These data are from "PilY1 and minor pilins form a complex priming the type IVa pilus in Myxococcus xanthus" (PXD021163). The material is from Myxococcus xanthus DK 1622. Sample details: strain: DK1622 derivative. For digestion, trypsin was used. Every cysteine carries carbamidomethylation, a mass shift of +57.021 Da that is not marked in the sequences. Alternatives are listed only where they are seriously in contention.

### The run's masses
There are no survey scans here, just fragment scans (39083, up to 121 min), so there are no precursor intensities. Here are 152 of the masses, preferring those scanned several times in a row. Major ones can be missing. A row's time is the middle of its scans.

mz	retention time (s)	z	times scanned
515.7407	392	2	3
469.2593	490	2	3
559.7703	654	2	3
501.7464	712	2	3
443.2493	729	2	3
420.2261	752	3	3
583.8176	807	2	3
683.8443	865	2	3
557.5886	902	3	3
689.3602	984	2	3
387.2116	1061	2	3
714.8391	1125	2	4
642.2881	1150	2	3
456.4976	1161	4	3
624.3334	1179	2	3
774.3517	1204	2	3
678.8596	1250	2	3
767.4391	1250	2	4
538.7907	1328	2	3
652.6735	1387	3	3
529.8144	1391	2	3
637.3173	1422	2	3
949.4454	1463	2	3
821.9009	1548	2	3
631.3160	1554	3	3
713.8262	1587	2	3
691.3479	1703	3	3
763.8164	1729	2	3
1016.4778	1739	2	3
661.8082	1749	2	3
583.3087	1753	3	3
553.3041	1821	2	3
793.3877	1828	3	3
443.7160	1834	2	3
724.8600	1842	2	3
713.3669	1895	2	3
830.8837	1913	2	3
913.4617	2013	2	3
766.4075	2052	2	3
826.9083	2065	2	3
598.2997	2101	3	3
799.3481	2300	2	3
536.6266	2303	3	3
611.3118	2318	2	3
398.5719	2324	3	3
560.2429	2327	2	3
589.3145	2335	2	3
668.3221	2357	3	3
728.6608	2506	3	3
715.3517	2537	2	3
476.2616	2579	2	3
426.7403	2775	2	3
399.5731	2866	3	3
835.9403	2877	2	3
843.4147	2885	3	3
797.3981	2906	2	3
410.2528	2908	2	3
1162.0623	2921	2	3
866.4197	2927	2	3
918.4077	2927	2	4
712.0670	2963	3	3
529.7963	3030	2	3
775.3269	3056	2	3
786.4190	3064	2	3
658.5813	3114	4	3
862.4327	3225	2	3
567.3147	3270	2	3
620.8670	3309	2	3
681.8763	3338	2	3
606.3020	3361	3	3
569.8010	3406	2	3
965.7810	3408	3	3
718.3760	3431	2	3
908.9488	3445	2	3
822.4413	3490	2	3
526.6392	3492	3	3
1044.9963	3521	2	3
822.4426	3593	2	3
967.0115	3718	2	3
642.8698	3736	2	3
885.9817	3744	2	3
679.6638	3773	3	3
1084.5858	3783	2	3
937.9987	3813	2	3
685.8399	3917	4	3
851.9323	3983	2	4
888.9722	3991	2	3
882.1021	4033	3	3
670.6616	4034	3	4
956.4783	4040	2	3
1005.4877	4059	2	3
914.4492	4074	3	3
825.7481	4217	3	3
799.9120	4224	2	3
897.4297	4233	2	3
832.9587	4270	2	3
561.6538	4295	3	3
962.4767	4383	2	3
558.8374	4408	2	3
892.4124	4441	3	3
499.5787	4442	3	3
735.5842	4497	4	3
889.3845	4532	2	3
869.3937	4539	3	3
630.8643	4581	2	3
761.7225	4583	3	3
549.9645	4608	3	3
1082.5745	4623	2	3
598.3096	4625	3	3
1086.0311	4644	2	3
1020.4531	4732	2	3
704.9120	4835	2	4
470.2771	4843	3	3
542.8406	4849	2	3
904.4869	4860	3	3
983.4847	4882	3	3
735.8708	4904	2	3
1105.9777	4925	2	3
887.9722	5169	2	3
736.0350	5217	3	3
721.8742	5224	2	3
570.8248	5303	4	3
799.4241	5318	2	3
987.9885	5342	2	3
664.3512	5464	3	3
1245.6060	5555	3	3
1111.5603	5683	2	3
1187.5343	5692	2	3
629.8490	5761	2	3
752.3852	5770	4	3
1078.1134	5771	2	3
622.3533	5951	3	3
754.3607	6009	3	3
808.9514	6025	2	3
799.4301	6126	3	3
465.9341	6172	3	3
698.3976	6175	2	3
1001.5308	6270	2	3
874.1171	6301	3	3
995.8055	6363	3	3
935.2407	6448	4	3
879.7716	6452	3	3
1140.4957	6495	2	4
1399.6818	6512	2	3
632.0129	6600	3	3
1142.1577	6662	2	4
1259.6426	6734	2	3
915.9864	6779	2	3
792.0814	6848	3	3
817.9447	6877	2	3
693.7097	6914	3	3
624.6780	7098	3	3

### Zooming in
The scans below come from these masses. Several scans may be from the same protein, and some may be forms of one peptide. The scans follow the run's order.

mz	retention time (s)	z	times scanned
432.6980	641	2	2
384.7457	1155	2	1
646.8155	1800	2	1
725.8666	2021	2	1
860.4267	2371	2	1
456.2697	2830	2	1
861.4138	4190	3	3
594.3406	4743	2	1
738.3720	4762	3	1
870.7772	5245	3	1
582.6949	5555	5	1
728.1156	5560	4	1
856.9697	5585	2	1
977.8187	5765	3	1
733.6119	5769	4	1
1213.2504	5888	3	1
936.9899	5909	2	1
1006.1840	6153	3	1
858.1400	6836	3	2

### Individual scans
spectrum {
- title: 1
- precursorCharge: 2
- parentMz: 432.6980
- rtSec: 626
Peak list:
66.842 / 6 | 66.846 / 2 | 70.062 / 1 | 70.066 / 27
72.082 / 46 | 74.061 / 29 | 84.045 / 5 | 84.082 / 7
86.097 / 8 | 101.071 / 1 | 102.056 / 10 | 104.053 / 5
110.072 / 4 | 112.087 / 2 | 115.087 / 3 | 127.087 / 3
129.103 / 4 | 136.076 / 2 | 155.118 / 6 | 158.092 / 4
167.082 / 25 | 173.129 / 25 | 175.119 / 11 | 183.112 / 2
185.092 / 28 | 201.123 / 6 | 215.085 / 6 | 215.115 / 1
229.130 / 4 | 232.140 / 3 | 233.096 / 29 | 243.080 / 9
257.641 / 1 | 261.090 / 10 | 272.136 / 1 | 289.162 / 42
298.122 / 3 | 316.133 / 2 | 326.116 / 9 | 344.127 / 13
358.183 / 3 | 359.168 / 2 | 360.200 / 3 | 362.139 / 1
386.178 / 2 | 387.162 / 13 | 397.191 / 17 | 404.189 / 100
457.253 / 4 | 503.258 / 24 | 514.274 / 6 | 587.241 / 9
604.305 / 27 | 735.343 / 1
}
What each peak is: nothing assigned
Best hit: not identified

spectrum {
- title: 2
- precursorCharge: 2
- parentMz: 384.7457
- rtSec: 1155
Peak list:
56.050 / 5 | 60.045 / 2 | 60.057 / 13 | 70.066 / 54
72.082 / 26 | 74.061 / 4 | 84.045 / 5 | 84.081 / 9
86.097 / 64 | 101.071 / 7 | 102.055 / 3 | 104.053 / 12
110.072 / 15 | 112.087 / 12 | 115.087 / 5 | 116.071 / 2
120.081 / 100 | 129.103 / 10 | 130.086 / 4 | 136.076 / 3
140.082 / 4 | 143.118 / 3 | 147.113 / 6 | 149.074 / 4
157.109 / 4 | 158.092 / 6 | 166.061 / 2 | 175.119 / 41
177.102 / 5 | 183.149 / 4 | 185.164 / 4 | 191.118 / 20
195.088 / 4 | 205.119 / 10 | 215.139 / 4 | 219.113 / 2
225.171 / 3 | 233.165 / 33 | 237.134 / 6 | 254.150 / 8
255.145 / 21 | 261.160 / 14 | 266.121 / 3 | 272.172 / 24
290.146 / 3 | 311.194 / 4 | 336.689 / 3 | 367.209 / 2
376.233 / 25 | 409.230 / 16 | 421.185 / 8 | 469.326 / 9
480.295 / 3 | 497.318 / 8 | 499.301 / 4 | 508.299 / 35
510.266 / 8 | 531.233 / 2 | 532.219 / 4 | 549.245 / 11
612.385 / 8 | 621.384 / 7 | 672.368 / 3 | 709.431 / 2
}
What each peak is:
175.12 → y1
499.30 → y5
612.39 → y6
157.11 → y1-H2O
158.09 → y1-NH3
376.23 → p-NH3^2
254.15 → internal PGV
70.07 → imm(P)
72.08 → imm(V)
86.10 → imm(L/I)
112.09 → imm(R-NH3)
Best hit: RLPGVAR
Confidence: 25%
Alternatives: something else (75%)

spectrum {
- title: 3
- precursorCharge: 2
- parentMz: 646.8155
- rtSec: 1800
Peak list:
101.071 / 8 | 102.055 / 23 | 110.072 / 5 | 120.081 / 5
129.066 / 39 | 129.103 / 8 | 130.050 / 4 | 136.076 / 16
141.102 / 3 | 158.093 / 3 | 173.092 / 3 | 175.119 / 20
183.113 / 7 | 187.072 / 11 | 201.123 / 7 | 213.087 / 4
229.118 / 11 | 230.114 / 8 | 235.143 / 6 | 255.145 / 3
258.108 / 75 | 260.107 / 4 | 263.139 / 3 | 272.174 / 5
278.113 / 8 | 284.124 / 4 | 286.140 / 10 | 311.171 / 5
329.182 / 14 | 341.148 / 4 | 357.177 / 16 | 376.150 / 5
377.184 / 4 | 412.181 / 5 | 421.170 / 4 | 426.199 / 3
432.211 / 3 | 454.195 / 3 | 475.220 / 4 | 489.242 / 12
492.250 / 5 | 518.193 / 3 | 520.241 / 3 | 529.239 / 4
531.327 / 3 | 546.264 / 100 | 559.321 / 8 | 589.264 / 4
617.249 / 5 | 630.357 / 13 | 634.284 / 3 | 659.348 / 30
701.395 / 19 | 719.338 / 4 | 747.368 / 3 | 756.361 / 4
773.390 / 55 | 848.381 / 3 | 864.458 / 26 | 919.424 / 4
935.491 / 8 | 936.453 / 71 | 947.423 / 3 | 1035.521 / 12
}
What each peak is:
175.12 → y1
489.24 → y5
546.26 → y6
659.35 → y7
773.39 → y8
936.45 → y9
1035.52 → y10
129.07 → b2
258.11 → b3
357.18 → b4
520.24 → b5
634.28 → b6
747.37 → b7
158.09 → y1-NH3
529.24 → y6-NH3
756.36 → y8-NH3
919.42 → y9-NH3
101.07 → a2
230.11 → a3
329.18 → a4
187.07 → internal GE
201.12 → internal EV-CO
229.12 → internal EV
235.14 → internal VY-CO
263.14 → internal VY
278.11 → internal YN
286.14 → internal GEV
377.18 → internal VYN
102.06 → imm(E)
136.08 → imm(Y)
Best hit: AGEVYNIGGGAER
Confidence: 99%
Protein: dTDP-glucose 4,6-dehydratase (BHS09_22785, A0AAE6KTW2)
Likely co-fragmented peptide: GAETAYAASVTPR [z=2] - y2 272.17, y5 559.32, y6 630.36, y7 701.40, y8 864.46, y9 935.49

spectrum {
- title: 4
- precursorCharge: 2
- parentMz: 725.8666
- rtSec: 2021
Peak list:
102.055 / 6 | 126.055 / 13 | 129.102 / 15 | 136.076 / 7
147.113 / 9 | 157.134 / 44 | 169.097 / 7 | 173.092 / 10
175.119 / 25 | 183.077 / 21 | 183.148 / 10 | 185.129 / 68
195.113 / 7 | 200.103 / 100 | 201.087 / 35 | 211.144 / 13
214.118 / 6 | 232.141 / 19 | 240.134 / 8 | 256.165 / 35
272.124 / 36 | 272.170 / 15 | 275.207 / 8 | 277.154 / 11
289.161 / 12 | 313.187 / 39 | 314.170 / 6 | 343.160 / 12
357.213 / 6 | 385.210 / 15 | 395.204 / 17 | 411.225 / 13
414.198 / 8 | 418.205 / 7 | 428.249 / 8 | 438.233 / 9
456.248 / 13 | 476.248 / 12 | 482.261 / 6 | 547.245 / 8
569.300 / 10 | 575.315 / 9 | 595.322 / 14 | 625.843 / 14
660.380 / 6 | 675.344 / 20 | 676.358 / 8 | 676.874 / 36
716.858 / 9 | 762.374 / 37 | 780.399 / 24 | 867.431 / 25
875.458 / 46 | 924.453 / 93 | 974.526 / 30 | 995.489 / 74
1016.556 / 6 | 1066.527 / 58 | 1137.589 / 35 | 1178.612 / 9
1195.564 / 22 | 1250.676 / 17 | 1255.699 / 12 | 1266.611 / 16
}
What each peak is:
175.12 → y1
232.14 → y2
395.20 → y3
595.32 → y5
780.40 → y7
867.43 → y8
924.45 → y9
995.49 → y10
1066.53 → y11
1195.56 → y12
1266.61 → y13
185.13 → b2
256.17 → b3
385.21 → b4
456.25 → b5
438.23 → b5-H2O
157.13 → a2
357.21 → a4
428.25 → a5
716.86 → p-H2O^2
173.09 → internal AE-CO
183.08 → internal AE-H2O
200.10 → internal AAG
201.09 → internal AE
272.12 → internal AEA
277.15 → internal LY
314.17 → internal LAE
343.16 → internal AEAA
102.06 → imm(E)
136.08 → imm(Y)
Best hit: ALAEAAGSGQSLYGR
Confidence: 99%
Protein: Uncharacterized protein (MXAN_3280, Q1D794)

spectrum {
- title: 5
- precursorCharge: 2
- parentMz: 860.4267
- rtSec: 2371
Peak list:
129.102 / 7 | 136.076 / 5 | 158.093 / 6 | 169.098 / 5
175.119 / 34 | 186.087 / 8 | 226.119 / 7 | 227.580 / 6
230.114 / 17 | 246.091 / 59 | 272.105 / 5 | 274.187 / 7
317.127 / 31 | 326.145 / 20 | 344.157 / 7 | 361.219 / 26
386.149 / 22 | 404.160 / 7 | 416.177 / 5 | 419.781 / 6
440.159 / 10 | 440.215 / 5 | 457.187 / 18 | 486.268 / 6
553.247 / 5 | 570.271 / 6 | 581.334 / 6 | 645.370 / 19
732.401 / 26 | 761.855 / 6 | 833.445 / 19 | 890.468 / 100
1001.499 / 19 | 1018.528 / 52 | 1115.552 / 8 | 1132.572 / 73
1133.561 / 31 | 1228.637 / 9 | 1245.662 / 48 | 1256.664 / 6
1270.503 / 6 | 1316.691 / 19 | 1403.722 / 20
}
What each peak is:
175.12 → y1
274.19 → y2
361.22 → y3
645.37 → y6
732.40 → y7
833.45 → y8
890.47 → y9
1018.53 → y10
1132.57 → y11
1245.66 → y12
1316.69 → y13
1403.72 → y14
246.09 → b2
317.13 → b3
404.16 → b4
158.09 → y1-NH3
1001.50 → y10-NH3
1115.55 → y11-NH3
1228.64 → y12-NH3
386.15 → b4-H2O
457.19 → b5-H2O
570.27 → b6-H2O
186.09 → internal NA
230.11 → internal ASA
344.16 → internal NASA
Best hit: MNASALNQGTSGNLSVR
Confidence: 99%
Protein: L-fuculose phosphate aldolase (fucA, Q1CYL5)

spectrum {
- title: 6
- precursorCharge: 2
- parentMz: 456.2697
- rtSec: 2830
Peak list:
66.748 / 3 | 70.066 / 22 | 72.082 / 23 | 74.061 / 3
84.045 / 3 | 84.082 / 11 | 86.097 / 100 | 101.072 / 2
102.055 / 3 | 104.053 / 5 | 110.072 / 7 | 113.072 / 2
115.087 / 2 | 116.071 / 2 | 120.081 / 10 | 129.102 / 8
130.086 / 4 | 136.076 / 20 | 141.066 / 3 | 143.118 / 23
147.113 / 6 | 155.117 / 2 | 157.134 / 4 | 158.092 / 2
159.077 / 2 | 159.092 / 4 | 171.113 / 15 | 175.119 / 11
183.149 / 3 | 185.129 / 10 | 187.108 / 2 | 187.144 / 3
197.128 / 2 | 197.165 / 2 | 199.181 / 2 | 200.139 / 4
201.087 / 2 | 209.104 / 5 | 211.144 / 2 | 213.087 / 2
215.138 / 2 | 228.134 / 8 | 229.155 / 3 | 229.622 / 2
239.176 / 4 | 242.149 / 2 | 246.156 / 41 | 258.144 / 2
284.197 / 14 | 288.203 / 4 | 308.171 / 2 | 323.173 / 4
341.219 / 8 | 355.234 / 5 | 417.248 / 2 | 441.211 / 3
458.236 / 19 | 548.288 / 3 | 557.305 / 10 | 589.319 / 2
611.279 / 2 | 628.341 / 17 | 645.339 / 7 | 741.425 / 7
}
What each peak is:
175.12 → y1
246.16 → y2
458.24 → y4
229.62 → y4^2
557.31 → y5
628.34 → y6
741.43 → y7
171.11 → b2
284.20 → b3
355.23 → b4
158.09 → y1-NH3
441.21 → y4-NH3
143.12 → a2
157.13 → internal LA-CO
185.13 → internal LA
197.13 → internal VP
213.09 → internal PD
70.07 → imm(P)
72.08 → imm(V)
86.10 → imm(L/I)
Best hit: GLLAVPDAR
Confidence: 99%
Protein: Uncharacterized protein (MXAN_0120, Q1DG20)

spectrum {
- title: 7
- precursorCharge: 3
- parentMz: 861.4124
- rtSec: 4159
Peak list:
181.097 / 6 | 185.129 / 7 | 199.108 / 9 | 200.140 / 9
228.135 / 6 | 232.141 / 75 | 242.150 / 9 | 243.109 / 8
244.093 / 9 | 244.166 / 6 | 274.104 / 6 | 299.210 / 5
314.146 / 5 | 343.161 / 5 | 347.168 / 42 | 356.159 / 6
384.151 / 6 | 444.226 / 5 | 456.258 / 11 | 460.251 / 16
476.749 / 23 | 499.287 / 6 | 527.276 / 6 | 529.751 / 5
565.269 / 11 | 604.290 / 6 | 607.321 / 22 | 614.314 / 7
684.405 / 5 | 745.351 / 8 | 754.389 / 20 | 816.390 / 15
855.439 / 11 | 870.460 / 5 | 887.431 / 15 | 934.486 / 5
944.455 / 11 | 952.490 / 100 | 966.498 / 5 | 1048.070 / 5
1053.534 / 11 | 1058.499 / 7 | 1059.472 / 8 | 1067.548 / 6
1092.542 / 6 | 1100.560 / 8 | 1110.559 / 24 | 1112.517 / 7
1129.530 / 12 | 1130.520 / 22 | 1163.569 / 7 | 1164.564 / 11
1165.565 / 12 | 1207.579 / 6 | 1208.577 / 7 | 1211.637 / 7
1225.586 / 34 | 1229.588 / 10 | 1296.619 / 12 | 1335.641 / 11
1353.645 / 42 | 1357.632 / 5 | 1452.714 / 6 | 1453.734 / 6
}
What each peak is: nothing assigned
Best hit: no peptide assigned

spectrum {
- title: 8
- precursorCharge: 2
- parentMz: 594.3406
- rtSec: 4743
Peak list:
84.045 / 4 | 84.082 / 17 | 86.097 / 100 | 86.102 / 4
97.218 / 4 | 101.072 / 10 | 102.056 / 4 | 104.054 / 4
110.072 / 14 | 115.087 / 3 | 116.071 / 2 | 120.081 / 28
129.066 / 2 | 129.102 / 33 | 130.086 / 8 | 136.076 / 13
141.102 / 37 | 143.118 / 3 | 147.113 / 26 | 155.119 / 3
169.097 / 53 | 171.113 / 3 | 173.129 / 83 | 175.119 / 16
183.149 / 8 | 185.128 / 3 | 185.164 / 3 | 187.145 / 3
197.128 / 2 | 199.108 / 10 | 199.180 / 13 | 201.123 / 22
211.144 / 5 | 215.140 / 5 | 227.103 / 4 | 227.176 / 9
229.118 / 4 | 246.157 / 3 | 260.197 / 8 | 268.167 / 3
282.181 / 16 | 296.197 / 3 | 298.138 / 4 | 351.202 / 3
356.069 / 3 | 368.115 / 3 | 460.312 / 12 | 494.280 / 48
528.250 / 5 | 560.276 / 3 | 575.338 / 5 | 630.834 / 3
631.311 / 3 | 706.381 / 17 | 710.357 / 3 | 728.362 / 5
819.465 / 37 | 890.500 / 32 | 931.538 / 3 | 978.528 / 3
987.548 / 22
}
What each peak is:
147.11 → y1
260.20 → y2
460.31 → y4
575.34 → y5
706.38 → y6
819.47 → y7
890.50 → y8
987.55 → y9
494.28 → y9^2
201.12 → b2
728.36 → b7
129.10 → y1-H2O
130.09 → y1-NH3
351.20 → b4-H2O
710.36 → b7-H2O
173.13 → a2
141.10 → internal PA-CO
169.10 → internal PA
185.13 → internal AL
197.13 → internal VP
199.18 → internal LI-CO
227.18 → internal LI
268.17 → internal VPA
282.18 → internal PAL
528.25 → internal PALMD
84.08 → imm(K-NH3)
86.10 → imm(L/I)
104.05 → imm(M)
Best hit: TVPALMDSLIK
Confidence: 99%
Protein: Propionate 3-nitronate monooxygenase (MXAN_2267, Q1DA35)

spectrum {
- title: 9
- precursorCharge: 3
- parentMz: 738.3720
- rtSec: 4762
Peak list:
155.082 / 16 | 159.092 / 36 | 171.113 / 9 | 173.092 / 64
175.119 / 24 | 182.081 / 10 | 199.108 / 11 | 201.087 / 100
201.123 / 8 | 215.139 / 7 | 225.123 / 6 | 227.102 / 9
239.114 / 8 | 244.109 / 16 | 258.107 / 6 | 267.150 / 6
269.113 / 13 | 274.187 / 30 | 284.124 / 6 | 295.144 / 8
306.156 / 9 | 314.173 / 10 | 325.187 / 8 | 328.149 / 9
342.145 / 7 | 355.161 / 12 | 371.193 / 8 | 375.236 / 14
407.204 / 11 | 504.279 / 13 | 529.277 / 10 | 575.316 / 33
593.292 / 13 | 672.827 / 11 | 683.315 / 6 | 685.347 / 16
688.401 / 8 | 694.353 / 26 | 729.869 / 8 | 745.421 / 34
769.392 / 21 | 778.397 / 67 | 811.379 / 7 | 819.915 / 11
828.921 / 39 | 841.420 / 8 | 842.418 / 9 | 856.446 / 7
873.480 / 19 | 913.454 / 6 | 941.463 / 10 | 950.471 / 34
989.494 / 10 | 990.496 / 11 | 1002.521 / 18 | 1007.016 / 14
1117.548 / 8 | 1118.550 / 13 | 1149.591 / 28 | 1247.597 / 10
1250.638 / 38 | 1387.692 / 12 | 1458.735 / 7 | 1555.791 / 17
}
What each peak is:
175.12 → y1
274.19 → y2
375.24 → y3
504.28 → y4
575.32 → y5
688.40 → y6
745.42 → y7
873.48 → y8
1002.52 → y9
1149.59 → y10
1250.64 → y11
1387.69 → y12
694.35 → y12^2
1458.74 → y13
729.87 → y13^2
1555.79 → y14
778.40 → y14^2
828.92 → y15^2
950.47 → y17^2
1007.02 → y18^2
201.09 → b2
314.17 → b3
371.19 → b4
856.45 → y8-NH3
685.35 → y12-H2O^2
769.39 → y14-H2O^2
913.45 → y16-NH3^2
941.46 → y17-H2O^2
173.09 → a2
171.11 → internal LG
199.11 → internal TP
201.12 → internal TV
239.11 → internal HT
244.11 → internal GW
258.11 → internal EQ
306.16 → internal PAH
407.20 → internal TPAH
683.32 → internal PAHTFE
159.09 → imm(W)
Best hit: AELGWTPAHTFEQGLAETVR
Confidence: 99%
Protein: dTDP-glucose 4,6-dehydratase (BHS09_22785, A0AAE6KTW2)

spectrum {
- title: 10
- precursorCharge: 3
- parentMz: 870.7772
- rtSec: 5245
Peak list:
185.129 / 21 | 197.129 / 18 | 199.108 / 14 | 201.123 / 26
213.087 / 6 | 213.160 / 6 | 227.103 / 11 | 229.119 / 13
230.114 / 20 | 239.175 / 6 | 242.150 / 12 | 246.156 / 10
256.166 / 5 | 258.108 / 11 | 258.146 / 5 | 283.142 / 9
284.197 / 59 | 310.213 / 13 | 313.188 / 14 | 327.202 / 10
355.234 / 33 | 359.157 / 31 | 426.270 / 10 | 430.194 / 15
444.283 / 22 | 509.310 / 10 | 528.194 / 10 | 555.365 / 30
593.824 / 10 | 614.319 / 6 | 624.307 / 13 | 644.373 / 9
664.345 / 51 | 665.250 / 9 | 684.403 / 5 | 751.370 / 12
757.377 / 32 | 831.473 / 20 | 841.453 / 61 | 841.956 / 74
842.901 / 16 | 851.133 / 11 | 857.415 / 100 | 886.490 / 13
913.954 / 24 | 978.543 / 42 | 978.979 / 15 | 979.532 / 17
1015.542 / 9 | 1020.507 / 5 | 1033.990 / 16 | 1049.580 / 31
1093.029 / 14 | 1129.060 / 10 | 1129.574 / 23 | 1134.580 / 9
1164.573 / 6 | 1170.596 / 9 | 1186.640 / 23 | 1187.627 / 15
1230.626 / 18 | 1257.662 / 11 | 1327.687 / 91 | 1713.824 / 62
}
What each peak is:
246.16 → y2
555.37 → y5
684.40 → y6
831.47 → y7
978.54 → y8
1049.58 → y9
1186.64 → y10
593.82 → y10^2
1257.66 → y11
751.37 → y13^2
1713.82 → y15
857.42 → y15^2
913.95 → y16^2
1093.03 → y19^2
284.20 → b3
355.23 → b4
426.27 → b5
1033.99 → y18-NH3^2
509.31 → b6-H2O
256.17 → internal LAA
310.21 → internal PVL
359.16 → internal TQE
430.19 → internal ATQE
528.19 → internal PDDEA
665.25 → internal PDDEAH
Best hit: AVLAATQEIPDDEAHAFFEPVLAR
Confidence: 98%
Protein: Uncharacterized protein (MXAN_5507, Q1D123)
Likely co-fragmented peptide: DIWPTNEEIQEVIR [z=2] - b2 229.12, y5 644.37, y8 1015.54, y10 1230.63, y11 1327.69

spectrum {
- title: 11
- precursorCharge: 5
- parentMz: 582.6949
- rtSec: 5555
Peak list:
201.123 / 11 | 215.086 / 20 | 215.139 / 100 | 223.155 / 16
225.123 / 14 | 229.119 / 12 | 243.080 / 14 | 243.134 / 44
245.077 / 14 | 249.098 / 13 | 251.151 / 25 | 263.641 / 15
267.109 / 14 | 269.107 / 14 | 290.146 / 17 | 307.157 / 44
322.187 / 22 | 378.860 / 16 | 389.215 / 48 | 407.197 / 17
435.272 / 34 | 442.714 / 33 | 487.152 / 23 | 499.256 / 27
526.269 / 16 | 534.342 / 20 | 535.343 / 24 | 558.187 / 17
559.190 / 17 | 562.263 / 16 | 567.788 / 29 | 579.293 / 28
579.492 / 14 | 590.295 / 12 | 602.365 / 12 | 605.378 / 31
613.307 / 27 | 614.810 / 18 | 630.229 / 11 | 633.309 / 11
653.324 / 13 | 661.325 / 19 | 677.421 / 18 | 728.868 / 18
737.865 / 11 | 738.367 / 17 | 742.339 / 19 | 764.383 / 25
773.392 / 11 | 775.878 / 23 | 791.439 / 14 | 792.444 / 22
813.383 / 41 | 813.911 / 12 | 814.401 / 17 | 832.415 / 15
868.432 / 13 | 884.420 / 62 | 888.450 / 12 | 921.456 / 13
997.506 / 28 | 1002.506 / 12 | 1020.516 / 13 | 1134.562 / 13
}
What each peak is:
290.15 → y2
389.22 → y3
526.27 → y4
263.64 → y4^2
613.31 → y5
307.16 → y5^2
813.38 → y7
407.20 → y7^2
884.42 → y8
442.71 → y8^2
997.51 → y9
499.26 → y9^2
1134.56 → y10
567.79 → y10^2
378.86 → y10^3
633.31 → y11^2
775.88 → y14^2
832.42 → y15^2
243.13 → b2
737.87 → b13^2
773.39 → b14^2
888.45 → b16^2
225.12 → b2-H2O
590.30 → b5-H2O
921.46 → b8-H2O
1020.52 → b9-H2O
614.81 → b11-H2O^2
728.87 → b13-H2O^2
764.38 → b14-H2O^2
813.91 → b15-H2O^2
215.14 → a2
579.29 → p-NH3^5
201.12 → internal VE-CO
223.16 → internal HL-CO
229.12 → internal VE
249.10 → internal EH-H2O
251.15 → internal HL
267.11 → internal EH
269.11 → internal MH
322.19 → internal HAI
579.49 → p-NH3^5 isotope
738.37 → b13^2 isotope
Best hit: ELVEHLMSVHAIDAVMHLAAESHVDR
Confidence: 45%
Alternatives: ELVEHLM(+15.99)AVHAIDAVMHLAAESHVDR (45%)
More than one peptide fits the precursor and some of the fragments.
Protein: dTDP-glucose 4,6-dehydratase (BHS09_22785, A0AAE6KTW2), if the peptide is right

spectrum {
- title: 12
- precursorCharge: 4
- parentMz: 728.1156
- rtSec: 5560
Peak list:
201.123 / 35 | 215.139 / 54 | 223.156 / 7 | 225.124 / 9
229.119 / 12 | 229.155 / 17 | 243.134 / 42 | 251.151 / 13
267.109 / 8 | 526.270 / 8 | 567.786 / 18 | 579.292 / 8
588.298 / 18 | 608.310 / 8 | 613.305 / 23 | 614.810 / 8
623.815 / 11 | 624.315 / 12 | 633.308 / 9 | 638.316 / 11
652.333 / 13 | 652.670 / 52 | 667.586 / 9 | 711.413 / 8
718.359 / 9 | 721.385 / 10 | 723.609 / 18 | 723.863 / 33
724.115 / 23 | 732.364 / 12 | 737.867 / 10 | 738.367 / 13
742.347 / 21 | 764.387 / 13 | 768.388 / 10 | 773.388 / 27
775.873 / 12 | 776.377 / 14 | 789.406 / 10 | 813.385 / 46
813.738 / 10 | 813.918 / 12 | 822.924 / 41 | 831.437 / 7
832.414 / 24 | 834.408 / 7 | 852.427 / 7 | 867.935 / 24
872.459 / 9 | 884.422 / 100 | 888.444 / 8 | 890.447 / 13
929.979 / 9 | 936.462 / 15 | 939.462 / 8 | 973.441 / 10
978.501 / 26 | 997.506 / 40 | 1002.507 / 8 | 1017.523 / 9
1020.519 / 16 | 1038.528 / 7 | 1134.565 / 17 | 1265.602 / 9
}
What each peak is:
526.27 → y4
613.31 → y5
742.35 → y6
813.39 → y7
884.42 → y8
997.51 → y9
1134.57 → y10
567.79 → y10^2
1265.60 → y11
633.31 → y11^2
718.36 → y13^2
775.87 → y14^2
832.41 → y15^2
867.94 → y16^2
936.46 → y17^2
813.74 → y22^3
667.59 → y24^4
243.13 → b2
608.31 → b5
721.39 → b6
852.43 → b7
939.46 → b8
1038.53 → b9
588.30 → b10^2
623.82 → b11^2
737.87 → b13^2
773.39 → b14^2
822.92 → b15^2
888.44 → b16^2
638.32 → b17^3
225.12 → b2-H2O
1020.52 → b9-H2O
579.29 → b10-H2O^2
614.81 → b11-H2O^2
764.39 → b14-H2O^2
813.92 → b15-H2O^2
215.14 → a2
723.61 → p-H2O^4
723.86 → p-NH3^4
201.12 → internal VE-CO
223.16 → internal HL-CO
229.12 → internal VE
251.15 → internal HL
267.11 → internal EH
624.32 → b11^2 isotope
724.12 → p-NH3^4 isotope
738.37 → b13^2 isotope
776.38 → y14^2 isotope
Best hit: ELVEHLMSVHAIDAVMHLAAESHVDR
Confidence: 98%
Protein: dTDP-glucose 4,6-dehydratase (BHS09_22785, A0AAE6KTW2)

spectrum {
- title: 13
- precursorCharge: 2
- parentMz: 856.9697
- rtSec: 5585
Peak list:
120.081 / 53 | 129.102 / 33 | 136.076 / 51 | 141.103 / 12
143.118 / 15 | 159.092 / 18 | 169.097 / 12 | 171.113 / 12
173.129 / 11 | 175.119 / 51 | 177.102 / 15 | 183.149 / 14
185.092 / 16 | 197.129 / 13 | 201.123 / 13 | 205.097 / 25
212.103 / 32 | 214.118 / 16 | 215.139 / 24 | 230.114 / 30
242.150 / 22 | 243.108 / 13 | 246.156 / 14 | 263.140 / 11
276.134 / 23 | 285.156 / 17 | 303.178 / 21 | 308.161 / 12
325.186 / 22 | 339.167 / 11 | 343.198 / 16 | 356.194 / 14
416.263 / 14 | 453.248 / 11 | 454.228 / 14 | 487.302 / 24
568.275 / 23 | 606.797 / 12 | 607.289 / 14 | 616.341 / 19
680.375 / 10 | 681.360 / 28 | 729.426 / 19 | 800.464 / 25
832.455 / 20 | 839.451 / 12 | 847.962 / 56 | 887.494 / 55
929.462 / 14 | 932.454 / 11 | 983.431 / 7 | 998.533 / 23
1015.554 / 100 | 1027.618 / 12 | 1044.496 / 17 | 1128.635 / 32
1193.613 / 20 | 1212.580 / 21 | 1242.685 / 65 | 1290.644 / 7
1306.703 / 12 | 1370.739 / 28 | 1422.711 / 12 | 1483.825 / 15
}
What each peak is:
175.12 → y1
246.16 → y2
303.18 → y3
416.26 → y4
487.30 → y5
616.34 → y6
729.43 → y7
800.46 → y8
887.49 → y9
1015.55 → y10
1128.64 → y11
1242.69 → y12
1370.74 → y13
1483.83 → y14
230.11 → b2
343.20 → b3
998.53 → y10-NH3
212.10 → b2-H2O
325.19 → b3-H2O
453.25 → b4-H2O
454.23 → b4-NH3
568.28 → b5-NH3
680.38 → b6-H2O
681.36 → b6-NH3
847.96 → p-H2O^2
143.12 → internal LG-CO
171.11 → internal LG
197.13 → internal TL-H2O
215.14 → internal TL
242.15 → internal LQ
243.11 → internal QN
356.19 → internal LQN
Best hit: QTLQNIQSALEALGAR
Confidence: 99%
Protein: RidA family protein (MXAN_5993, Q1CZP5)

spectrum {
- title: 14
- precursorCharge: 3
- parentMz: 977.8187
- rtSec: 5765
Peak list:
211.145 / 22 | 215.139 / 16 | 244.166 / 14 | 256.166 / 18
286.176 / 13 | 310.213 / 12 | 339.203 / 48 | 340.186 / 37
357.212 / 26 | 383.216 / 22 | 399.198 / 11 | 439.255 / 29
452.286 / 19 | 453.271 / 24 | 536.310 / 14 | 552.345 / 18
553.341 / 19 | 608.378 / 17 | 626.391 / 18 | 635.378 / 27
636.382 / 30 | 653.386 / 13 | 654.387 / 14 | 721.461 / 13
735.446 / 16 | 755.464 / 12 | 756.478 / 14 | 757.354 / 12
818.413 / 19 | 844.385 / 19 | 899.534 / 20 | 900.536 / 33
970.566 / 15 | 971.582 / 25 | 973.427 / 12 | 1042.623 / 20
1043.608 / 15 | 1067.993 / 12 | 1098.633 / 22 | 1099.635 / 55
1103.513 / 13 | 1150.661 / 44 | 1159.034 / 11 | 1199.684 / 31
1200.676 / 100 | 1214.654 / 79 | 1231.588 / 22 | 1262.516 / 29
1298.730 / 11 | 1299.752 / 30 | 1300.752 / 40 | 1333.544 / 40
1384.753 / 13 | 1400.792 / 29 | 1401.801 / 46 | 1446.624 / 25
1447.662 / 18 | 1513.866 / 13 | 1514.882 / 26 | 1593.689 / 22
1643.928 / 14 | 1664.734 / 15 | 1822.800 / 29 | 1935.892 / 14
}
What each peak is:
383.22 → y3
757.35 → y7
844.39 → y8
973.43 → y9
1262.52 → y11
1333.54 → y12
1446.62 → y13
1593.69 → y14
1664.73 → y15
1822.80 → y17
1935.89 → y18
1067.99 → y20^2
1103.51 → y21^2
1231.59 → y24^2
256.17 → b3
357.21 → b4
1159.03 → y22-NH3^2
339.20 → b4-H2O
452.29 → b5-H2O
286.18 → internal ALT
399.20 → internal QAAQ
Best hit: AALTLGAQAAQLGTAFLACEESGTTDAHR
Confidence: 99%
Protein: Propionate 3-nitronate monooxygenase (MXAN_2267, Q1DA35)

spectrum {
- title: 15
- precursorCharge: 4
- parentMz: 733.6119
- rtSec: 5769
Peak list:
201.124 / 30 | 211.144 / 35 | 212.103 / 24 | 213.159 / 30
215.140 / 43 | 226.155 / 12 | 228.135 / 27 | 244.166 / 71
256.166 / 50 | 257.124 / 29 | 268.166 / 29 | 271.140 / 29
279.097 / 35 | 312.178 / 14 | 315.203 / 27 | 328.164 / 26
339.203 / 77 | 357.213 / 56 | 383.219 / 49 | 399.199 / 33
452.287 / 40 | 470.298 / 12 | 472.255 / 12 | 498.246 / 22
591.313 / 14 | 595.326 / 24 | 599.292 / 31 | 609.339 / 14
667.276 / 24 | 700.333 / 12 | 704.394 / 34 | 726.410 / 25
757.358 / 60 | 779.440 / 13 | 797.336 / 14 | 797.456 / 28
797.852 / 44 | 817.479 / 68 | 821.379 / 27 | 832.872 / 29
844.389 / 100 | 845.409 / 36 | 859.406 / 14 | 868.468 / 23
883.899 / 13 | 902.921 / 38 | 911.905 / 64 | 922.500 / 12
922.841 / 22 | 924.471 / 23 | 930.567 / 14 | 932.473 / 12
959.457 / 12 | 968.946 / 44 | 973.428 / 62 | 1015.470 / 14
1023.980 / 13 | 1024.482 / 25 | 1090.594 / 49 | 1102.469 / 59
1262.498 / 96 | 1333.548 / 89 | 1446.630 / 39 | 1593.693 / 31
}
Same neutral mass as scan 14, at another charge and at about the same time. Recurring here: that scan's y3, y7, y8, y9, y11, y12, y13 and y14.
What each peak is:
312.18 → y2
383.22 → y3
498.25 → y4
599.29 → y5
700.33 → y6
757.36 → y7
844.39 → y8
973.43 → y9
1102.47 → y10
1262.50 → y11
1333.55 → y12
667.28 → y12^2
1446.63 → y13
1593.69 → y14
832.87 → y15^2
911.91 → y17^2
821.38 → y24^3
256.17 → b3
357.21 → b4
470.30 → b5
726.41 → b8
797.46 → b9
959.46 → y18-H2O^2
1023.98 → y19-NH3^2
339.20 → b4-H2O
452.29 → b5-H2O
779.44 → b9-H2O
215.14 → internal LT
257.12 → internal GAQ
271.14 → internal AQA
328.16 → internal GAQA
399.20 → internal QAAQ
1024.48 → y19-NH3^2 isotope
Best hit: AALTLGAQAAQLGTAFLACEESGTTDAHR
Confidence: 99%
Protein: Propionate 3-nitronate monooxygenase (MXAN_2267, Q1DA35)

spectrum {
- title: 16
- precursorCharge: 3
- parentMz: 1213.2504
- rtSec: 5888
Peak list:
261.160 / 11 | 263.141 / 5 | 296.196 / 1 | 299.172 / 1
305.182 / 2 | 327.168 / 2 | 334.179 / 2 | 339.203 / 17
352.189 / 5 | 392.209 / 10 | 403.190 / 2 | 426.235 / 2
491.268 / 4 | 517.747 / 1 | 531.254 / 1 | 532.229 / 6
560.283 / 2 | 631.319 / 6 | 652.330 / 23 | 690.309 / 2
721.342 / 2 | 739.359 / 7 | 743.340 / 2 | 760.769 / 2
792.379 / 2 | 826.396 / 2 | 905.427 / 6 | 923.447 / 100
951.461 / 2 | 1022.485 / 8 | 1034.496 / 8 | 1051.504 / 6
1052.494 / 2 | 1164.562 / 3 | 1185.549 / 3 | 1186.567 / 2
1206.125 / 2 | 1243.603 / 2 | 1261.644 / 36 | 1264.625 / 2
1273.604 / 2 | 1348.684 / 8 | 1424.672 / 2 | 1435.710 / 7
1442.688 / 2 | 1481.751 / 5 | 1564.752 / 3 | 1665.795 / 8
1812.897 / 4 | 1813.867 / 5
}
What each peak is:
305.18 → y3
652.33 → y6
739.36 → y7
826.40 → y8
923.45 → y9
1051.50 → y10
1261.64 → y12
631.32 → y12^2
1348.68 → y13
1435.71 → y14
1564.75 → y15
1665.80 → y16
261.16 → b2
491.27 → b4
1022.49 → b9
1185.55 → b10
1442.69 → b13
517.75 → y10-NH3^2
1424.67 → b13-H2O
263.14 → internal VY
327.17 → internal PTGA
339.20 → internal PLQ
426.24 → internal SPLQ
Best hit: FLMVSTDEVYGSLGPTGAFTESSPLQPSSPYSASK
Confidence: 99%
Protein: dTDP-glucose 4,6-dehydratase (BHS09_22785, A0AAE6KTW2)

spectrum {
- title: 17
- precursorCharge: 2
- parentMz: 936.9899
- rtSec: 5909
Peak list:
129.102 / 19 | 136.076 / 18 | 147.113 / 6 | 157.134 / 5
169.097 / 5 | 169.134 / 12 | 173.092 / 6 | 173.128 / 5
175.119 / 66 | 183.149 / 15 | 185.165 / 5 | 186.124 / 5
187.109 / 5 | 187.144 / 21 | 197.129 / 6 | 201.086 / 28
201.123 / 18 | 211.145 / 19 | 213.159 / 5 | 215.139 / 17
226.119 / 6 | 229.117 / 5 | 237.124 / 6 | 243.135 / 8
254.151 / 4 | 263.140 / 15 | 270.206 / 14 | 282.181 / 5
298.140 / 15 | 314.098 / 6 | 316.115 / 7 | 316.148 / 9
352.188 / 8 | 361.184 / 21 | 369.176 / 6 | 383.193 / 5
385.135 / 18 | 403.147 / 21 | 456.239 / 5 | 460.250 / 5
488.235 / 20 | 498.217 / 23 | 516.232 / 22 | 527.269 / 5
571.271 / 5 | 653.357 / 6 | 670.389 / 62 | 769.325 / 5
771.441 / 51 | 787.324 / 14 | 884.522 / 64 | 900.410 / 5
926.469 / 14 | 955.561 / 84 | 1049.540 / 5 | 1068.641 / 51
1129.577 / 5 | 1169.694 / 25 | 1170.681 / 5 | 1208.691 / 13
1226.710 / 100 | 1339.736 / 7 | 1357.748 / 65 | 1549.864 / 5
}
What each peak is:
175.12 → y1
361.18 → y3
460.25 → y4
670.39 → y6
771.44 → y7
884.52 → y8
955.56 → y9
1068.64 → y10
1169.69 → y11
1226.71 → y12
1357.75 → y13
201.09 → b2
316.12 → b3
403.15 → b4
516.23 → b5
653.36 → y6-NH3
1208.69 → y12-H2O
1339.74 → y13-H2O
385.14 → b4-H2O
498.22 → b5-H2O
787.32 → b8-H2O
900.41 → b9-H2O
173.09 → a2
488.24 → a5
173.13 → internal SL-CO
183.15 → internal PL-CO
185.17 → internal LV-CO
187.14 → internal TL-CO
197.13 → internal TL-H2O
201.12 → internal SL
211.15 → internal PL
213.16 → internal LV
215.14 → internal TL
Best hit: AEDSLMGTLALTPLVADR
Confidence: 99%
Protein: Propionate 3-nitronate monooxygenase (MXAN_2267, Q1DA35)

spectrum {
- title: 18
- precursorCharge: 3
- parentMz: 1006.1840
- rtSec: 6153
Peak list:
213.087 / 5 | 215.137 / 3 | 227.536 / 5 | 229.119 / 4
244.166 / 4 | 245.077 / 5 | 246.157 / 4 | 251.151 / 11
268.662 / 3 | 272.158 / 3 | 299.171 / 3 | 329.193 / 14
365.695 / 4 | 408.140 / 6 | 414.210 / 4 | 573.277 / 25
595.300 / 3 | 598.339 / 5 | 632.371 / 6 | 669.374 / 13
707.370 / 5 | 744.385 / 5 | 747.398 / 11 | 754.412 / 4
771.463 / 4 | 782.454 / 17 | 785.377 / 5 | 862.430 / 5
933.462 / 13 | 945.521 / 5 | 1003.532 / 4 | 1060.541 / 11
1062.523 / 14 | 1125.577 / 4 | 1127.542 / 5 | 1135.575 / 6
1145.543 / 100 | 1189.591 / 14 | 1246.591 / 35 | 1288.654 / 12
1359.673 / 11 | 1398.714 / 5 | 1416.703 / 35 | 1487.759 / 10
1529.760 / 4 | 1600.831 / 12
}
What each peak is:
246.16 → y2
632.37 → y6
747.40 → y7
862.43 → y8
933.46 → y9
1145.54 → y11
573.28 → y11^2
1246.59 → y12
1359.67 → y13
1529.76 → y15
251.15 → b2
414.21 → b3
598.34 → b5
669.37 → b6
782.45 → b7
945.52 → b8
1060.54 → b9
1189.59 → b10
595.30 → b10^2
1288.65 → b11
1416.70 → b12
1487.76 → b13
744.39 → b13^2
1600.83 → b14
1135.58 → b21^2
365.70 → y7-NH3^2
1127.54 → y11-H2O
1398.71 → b12-H2O
213.09 → internal PD
215.14 → internal LT
229.12 → internal EV
245.08 → internal DE
272.16 → internal GLT
299.17 → internal VQA
408.14 → internal YDE
Best hit: IHYALALYDEVQALGLTPDADDTATIAR
Confidence: 99%
Protein: Uncharacterized protein (MXAN_0120, Q1DG20)

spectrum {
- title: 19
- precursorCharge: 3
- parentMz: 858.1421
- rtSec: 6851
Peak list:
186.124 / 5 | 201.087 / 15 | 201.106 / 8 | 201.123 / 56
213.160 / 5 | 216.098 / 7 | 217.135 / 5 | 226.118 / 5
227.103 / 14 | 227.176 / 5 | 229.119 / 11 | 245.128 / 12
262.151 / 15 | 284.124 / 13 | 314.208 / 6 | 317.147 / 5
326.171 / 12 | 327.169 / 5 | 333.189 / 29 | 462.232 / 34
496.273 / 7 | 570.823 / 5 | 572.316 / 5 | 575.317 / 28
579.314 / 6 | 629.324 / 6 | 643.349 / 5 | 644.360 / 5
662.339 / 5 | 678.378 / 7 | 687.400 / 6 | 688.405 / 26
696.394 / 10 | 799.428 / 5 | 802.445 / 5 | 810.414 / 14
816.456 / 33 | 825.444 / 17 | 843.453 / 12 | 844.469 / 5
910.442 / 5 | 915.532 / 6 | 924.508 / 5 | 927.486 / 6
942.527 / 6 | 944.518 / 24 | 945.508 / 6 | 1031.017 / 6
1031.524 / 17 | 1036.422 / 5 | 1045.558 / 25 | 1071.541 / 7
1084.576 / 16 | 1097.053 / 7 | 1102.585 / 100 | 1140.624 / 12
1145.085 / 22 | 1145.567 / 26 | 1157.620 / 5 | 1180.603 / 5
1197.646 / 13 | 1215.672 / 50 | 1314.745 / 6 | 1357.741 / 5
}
What each peak is:
262.15 → y2
333.19 → y3
462.23 → y4
575.32 → y5
688.41 → y6
816.46 → y7
944.52 → y8
1045.56 → y9
1102.59 → y10
1215.67 → y11
1314.75 → y12
201.12 → b2
314.21 → b3
696.39 → b7
942.53 → b9
1357.74 → b13
245.13 → y2-NH3
799.43 → y7-NH3
927.49 → y8-NH3
1084.58 → y10-H2O
579.31 → b6-H2O
678.38 → b7-H2O
825.44 → b8-H2O
201.09 → internal EA
213.16 → internal VL
216.10 → internal TN
227.10 → internal PE
227.18 → internal IL
229.12 → internal EV
284.12 → internal GPE
317.15 → internal TTN
326.17 → internal PEV
Best hit: SILGPEVFVTTNVLGTQQLLEASR
Confidence: 99%
Protein: dTDP-glucose 4,6-dehydratase (BHS09_22785, A0AAE6KTW2)

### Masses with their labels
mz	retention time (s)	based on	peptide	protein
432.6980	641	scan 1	unassigned	-
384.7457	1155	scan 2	RLPGVAR (only a guess)	-
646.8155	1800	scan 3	AGEVYNIGGGAER	dTDP-glucose 4,6-dehydratase (A0AAE6KTW2)
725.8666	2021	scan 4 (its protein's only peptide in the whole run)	ALAEAAGSGQSLYGR	Uncharacterized protein (Q1D794) (rests on one peptide)
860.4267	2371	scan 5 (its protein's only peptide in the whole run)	MNASALNQGTSGNLSVR	fucA (rests on one peptide)
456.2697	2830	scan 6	GLLAVPDAR	Uncharacterized protein (Q1DG20)
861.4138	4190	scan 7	unassigned	-
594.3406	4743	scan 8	TVPALMDSLIK	Propionate 3-nitronate monooxygenase (Q1DA35)
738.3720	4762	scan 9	AELGWTPAHTFEQGLAETVR	dTDP-glucose 4,6-dehydratase (A0AAE6KTW2)
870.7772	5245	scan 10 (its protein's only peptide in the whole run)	AVLAATQEIPDDEAHAFFEPVLAR	Uncharacterized protein (Q1D123) (rests on one peptide)
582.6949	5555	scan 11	ELVEHLMSVHAIDAVMHLAAESHVDR (only a guess)	dTDP-glucose 4,6-dehydratase (A0AAE6KTW2), if the peptide is right
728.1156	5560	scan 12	ELVEHLMSVHAIDAVMHLAAESHVDR	dTDP-glucose 4,6-dehydratase (A0AAE6KTW2)
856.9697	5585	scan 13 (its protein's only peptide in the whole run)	QTLQNIQSALEALGAR	RidA family protein (Q1CZP5) (rests on one peptide)
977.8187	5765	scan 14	AALTLGAQAAQLGTAFLACEESGTTDAHR	Propionate 3-nitronate monooxygenase (Q1DA35)
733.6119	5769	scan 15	AALTLGAQAAQLGTAFLACEESGTTDAHR	Propionate 3-nitronate monooxygenase (Q1DA35)
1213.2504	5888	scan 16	FLMVSTDEVYGSLGPTGAFTESSPLQPSSPYSASK	dTDP-glucose 4,6-dehydratase (A0AAE6KTW2)
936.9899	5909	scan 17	AEDSLMGTLALTPLVADR	Propionate 3-nitronate monooxygenase (Q1DA35)
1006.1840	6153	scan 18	IHYALALYDEVQALGLTPDADDTATIAR	Uncharacterized protein (Q1DG20)
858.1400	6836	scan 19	SILGPEVFVTTNVLGTQQLLEASR	dTDP-glucose 4,6-dehydratase (A0AAE6KTW2)

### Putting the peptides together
- Scans 3, 9, 12, 16 and 19: 5 peptides of dTDP-glucose 4,6-dehydratase (BHS09_22785, A0AAE6KTW2). These scans cover residues 64-113, 120-154, 235-247 and 289-308 of its 341 residues. Scan 11 may belong here too.
- Scans 6 and 18: 2 peptides of Uncharacterized protein (MXAN_0120, Q1DG20). These scans cover residues 98-125 and 128-136 of its 136 residues.
- Scans 8, 14, 15 and 17: 3 peptides of Propionate 3-nitronate monooxygenase (MXAN_2267, Q1DA35). These scans cover residues 197-214, 233-261 and 342-352 of its 357 residues.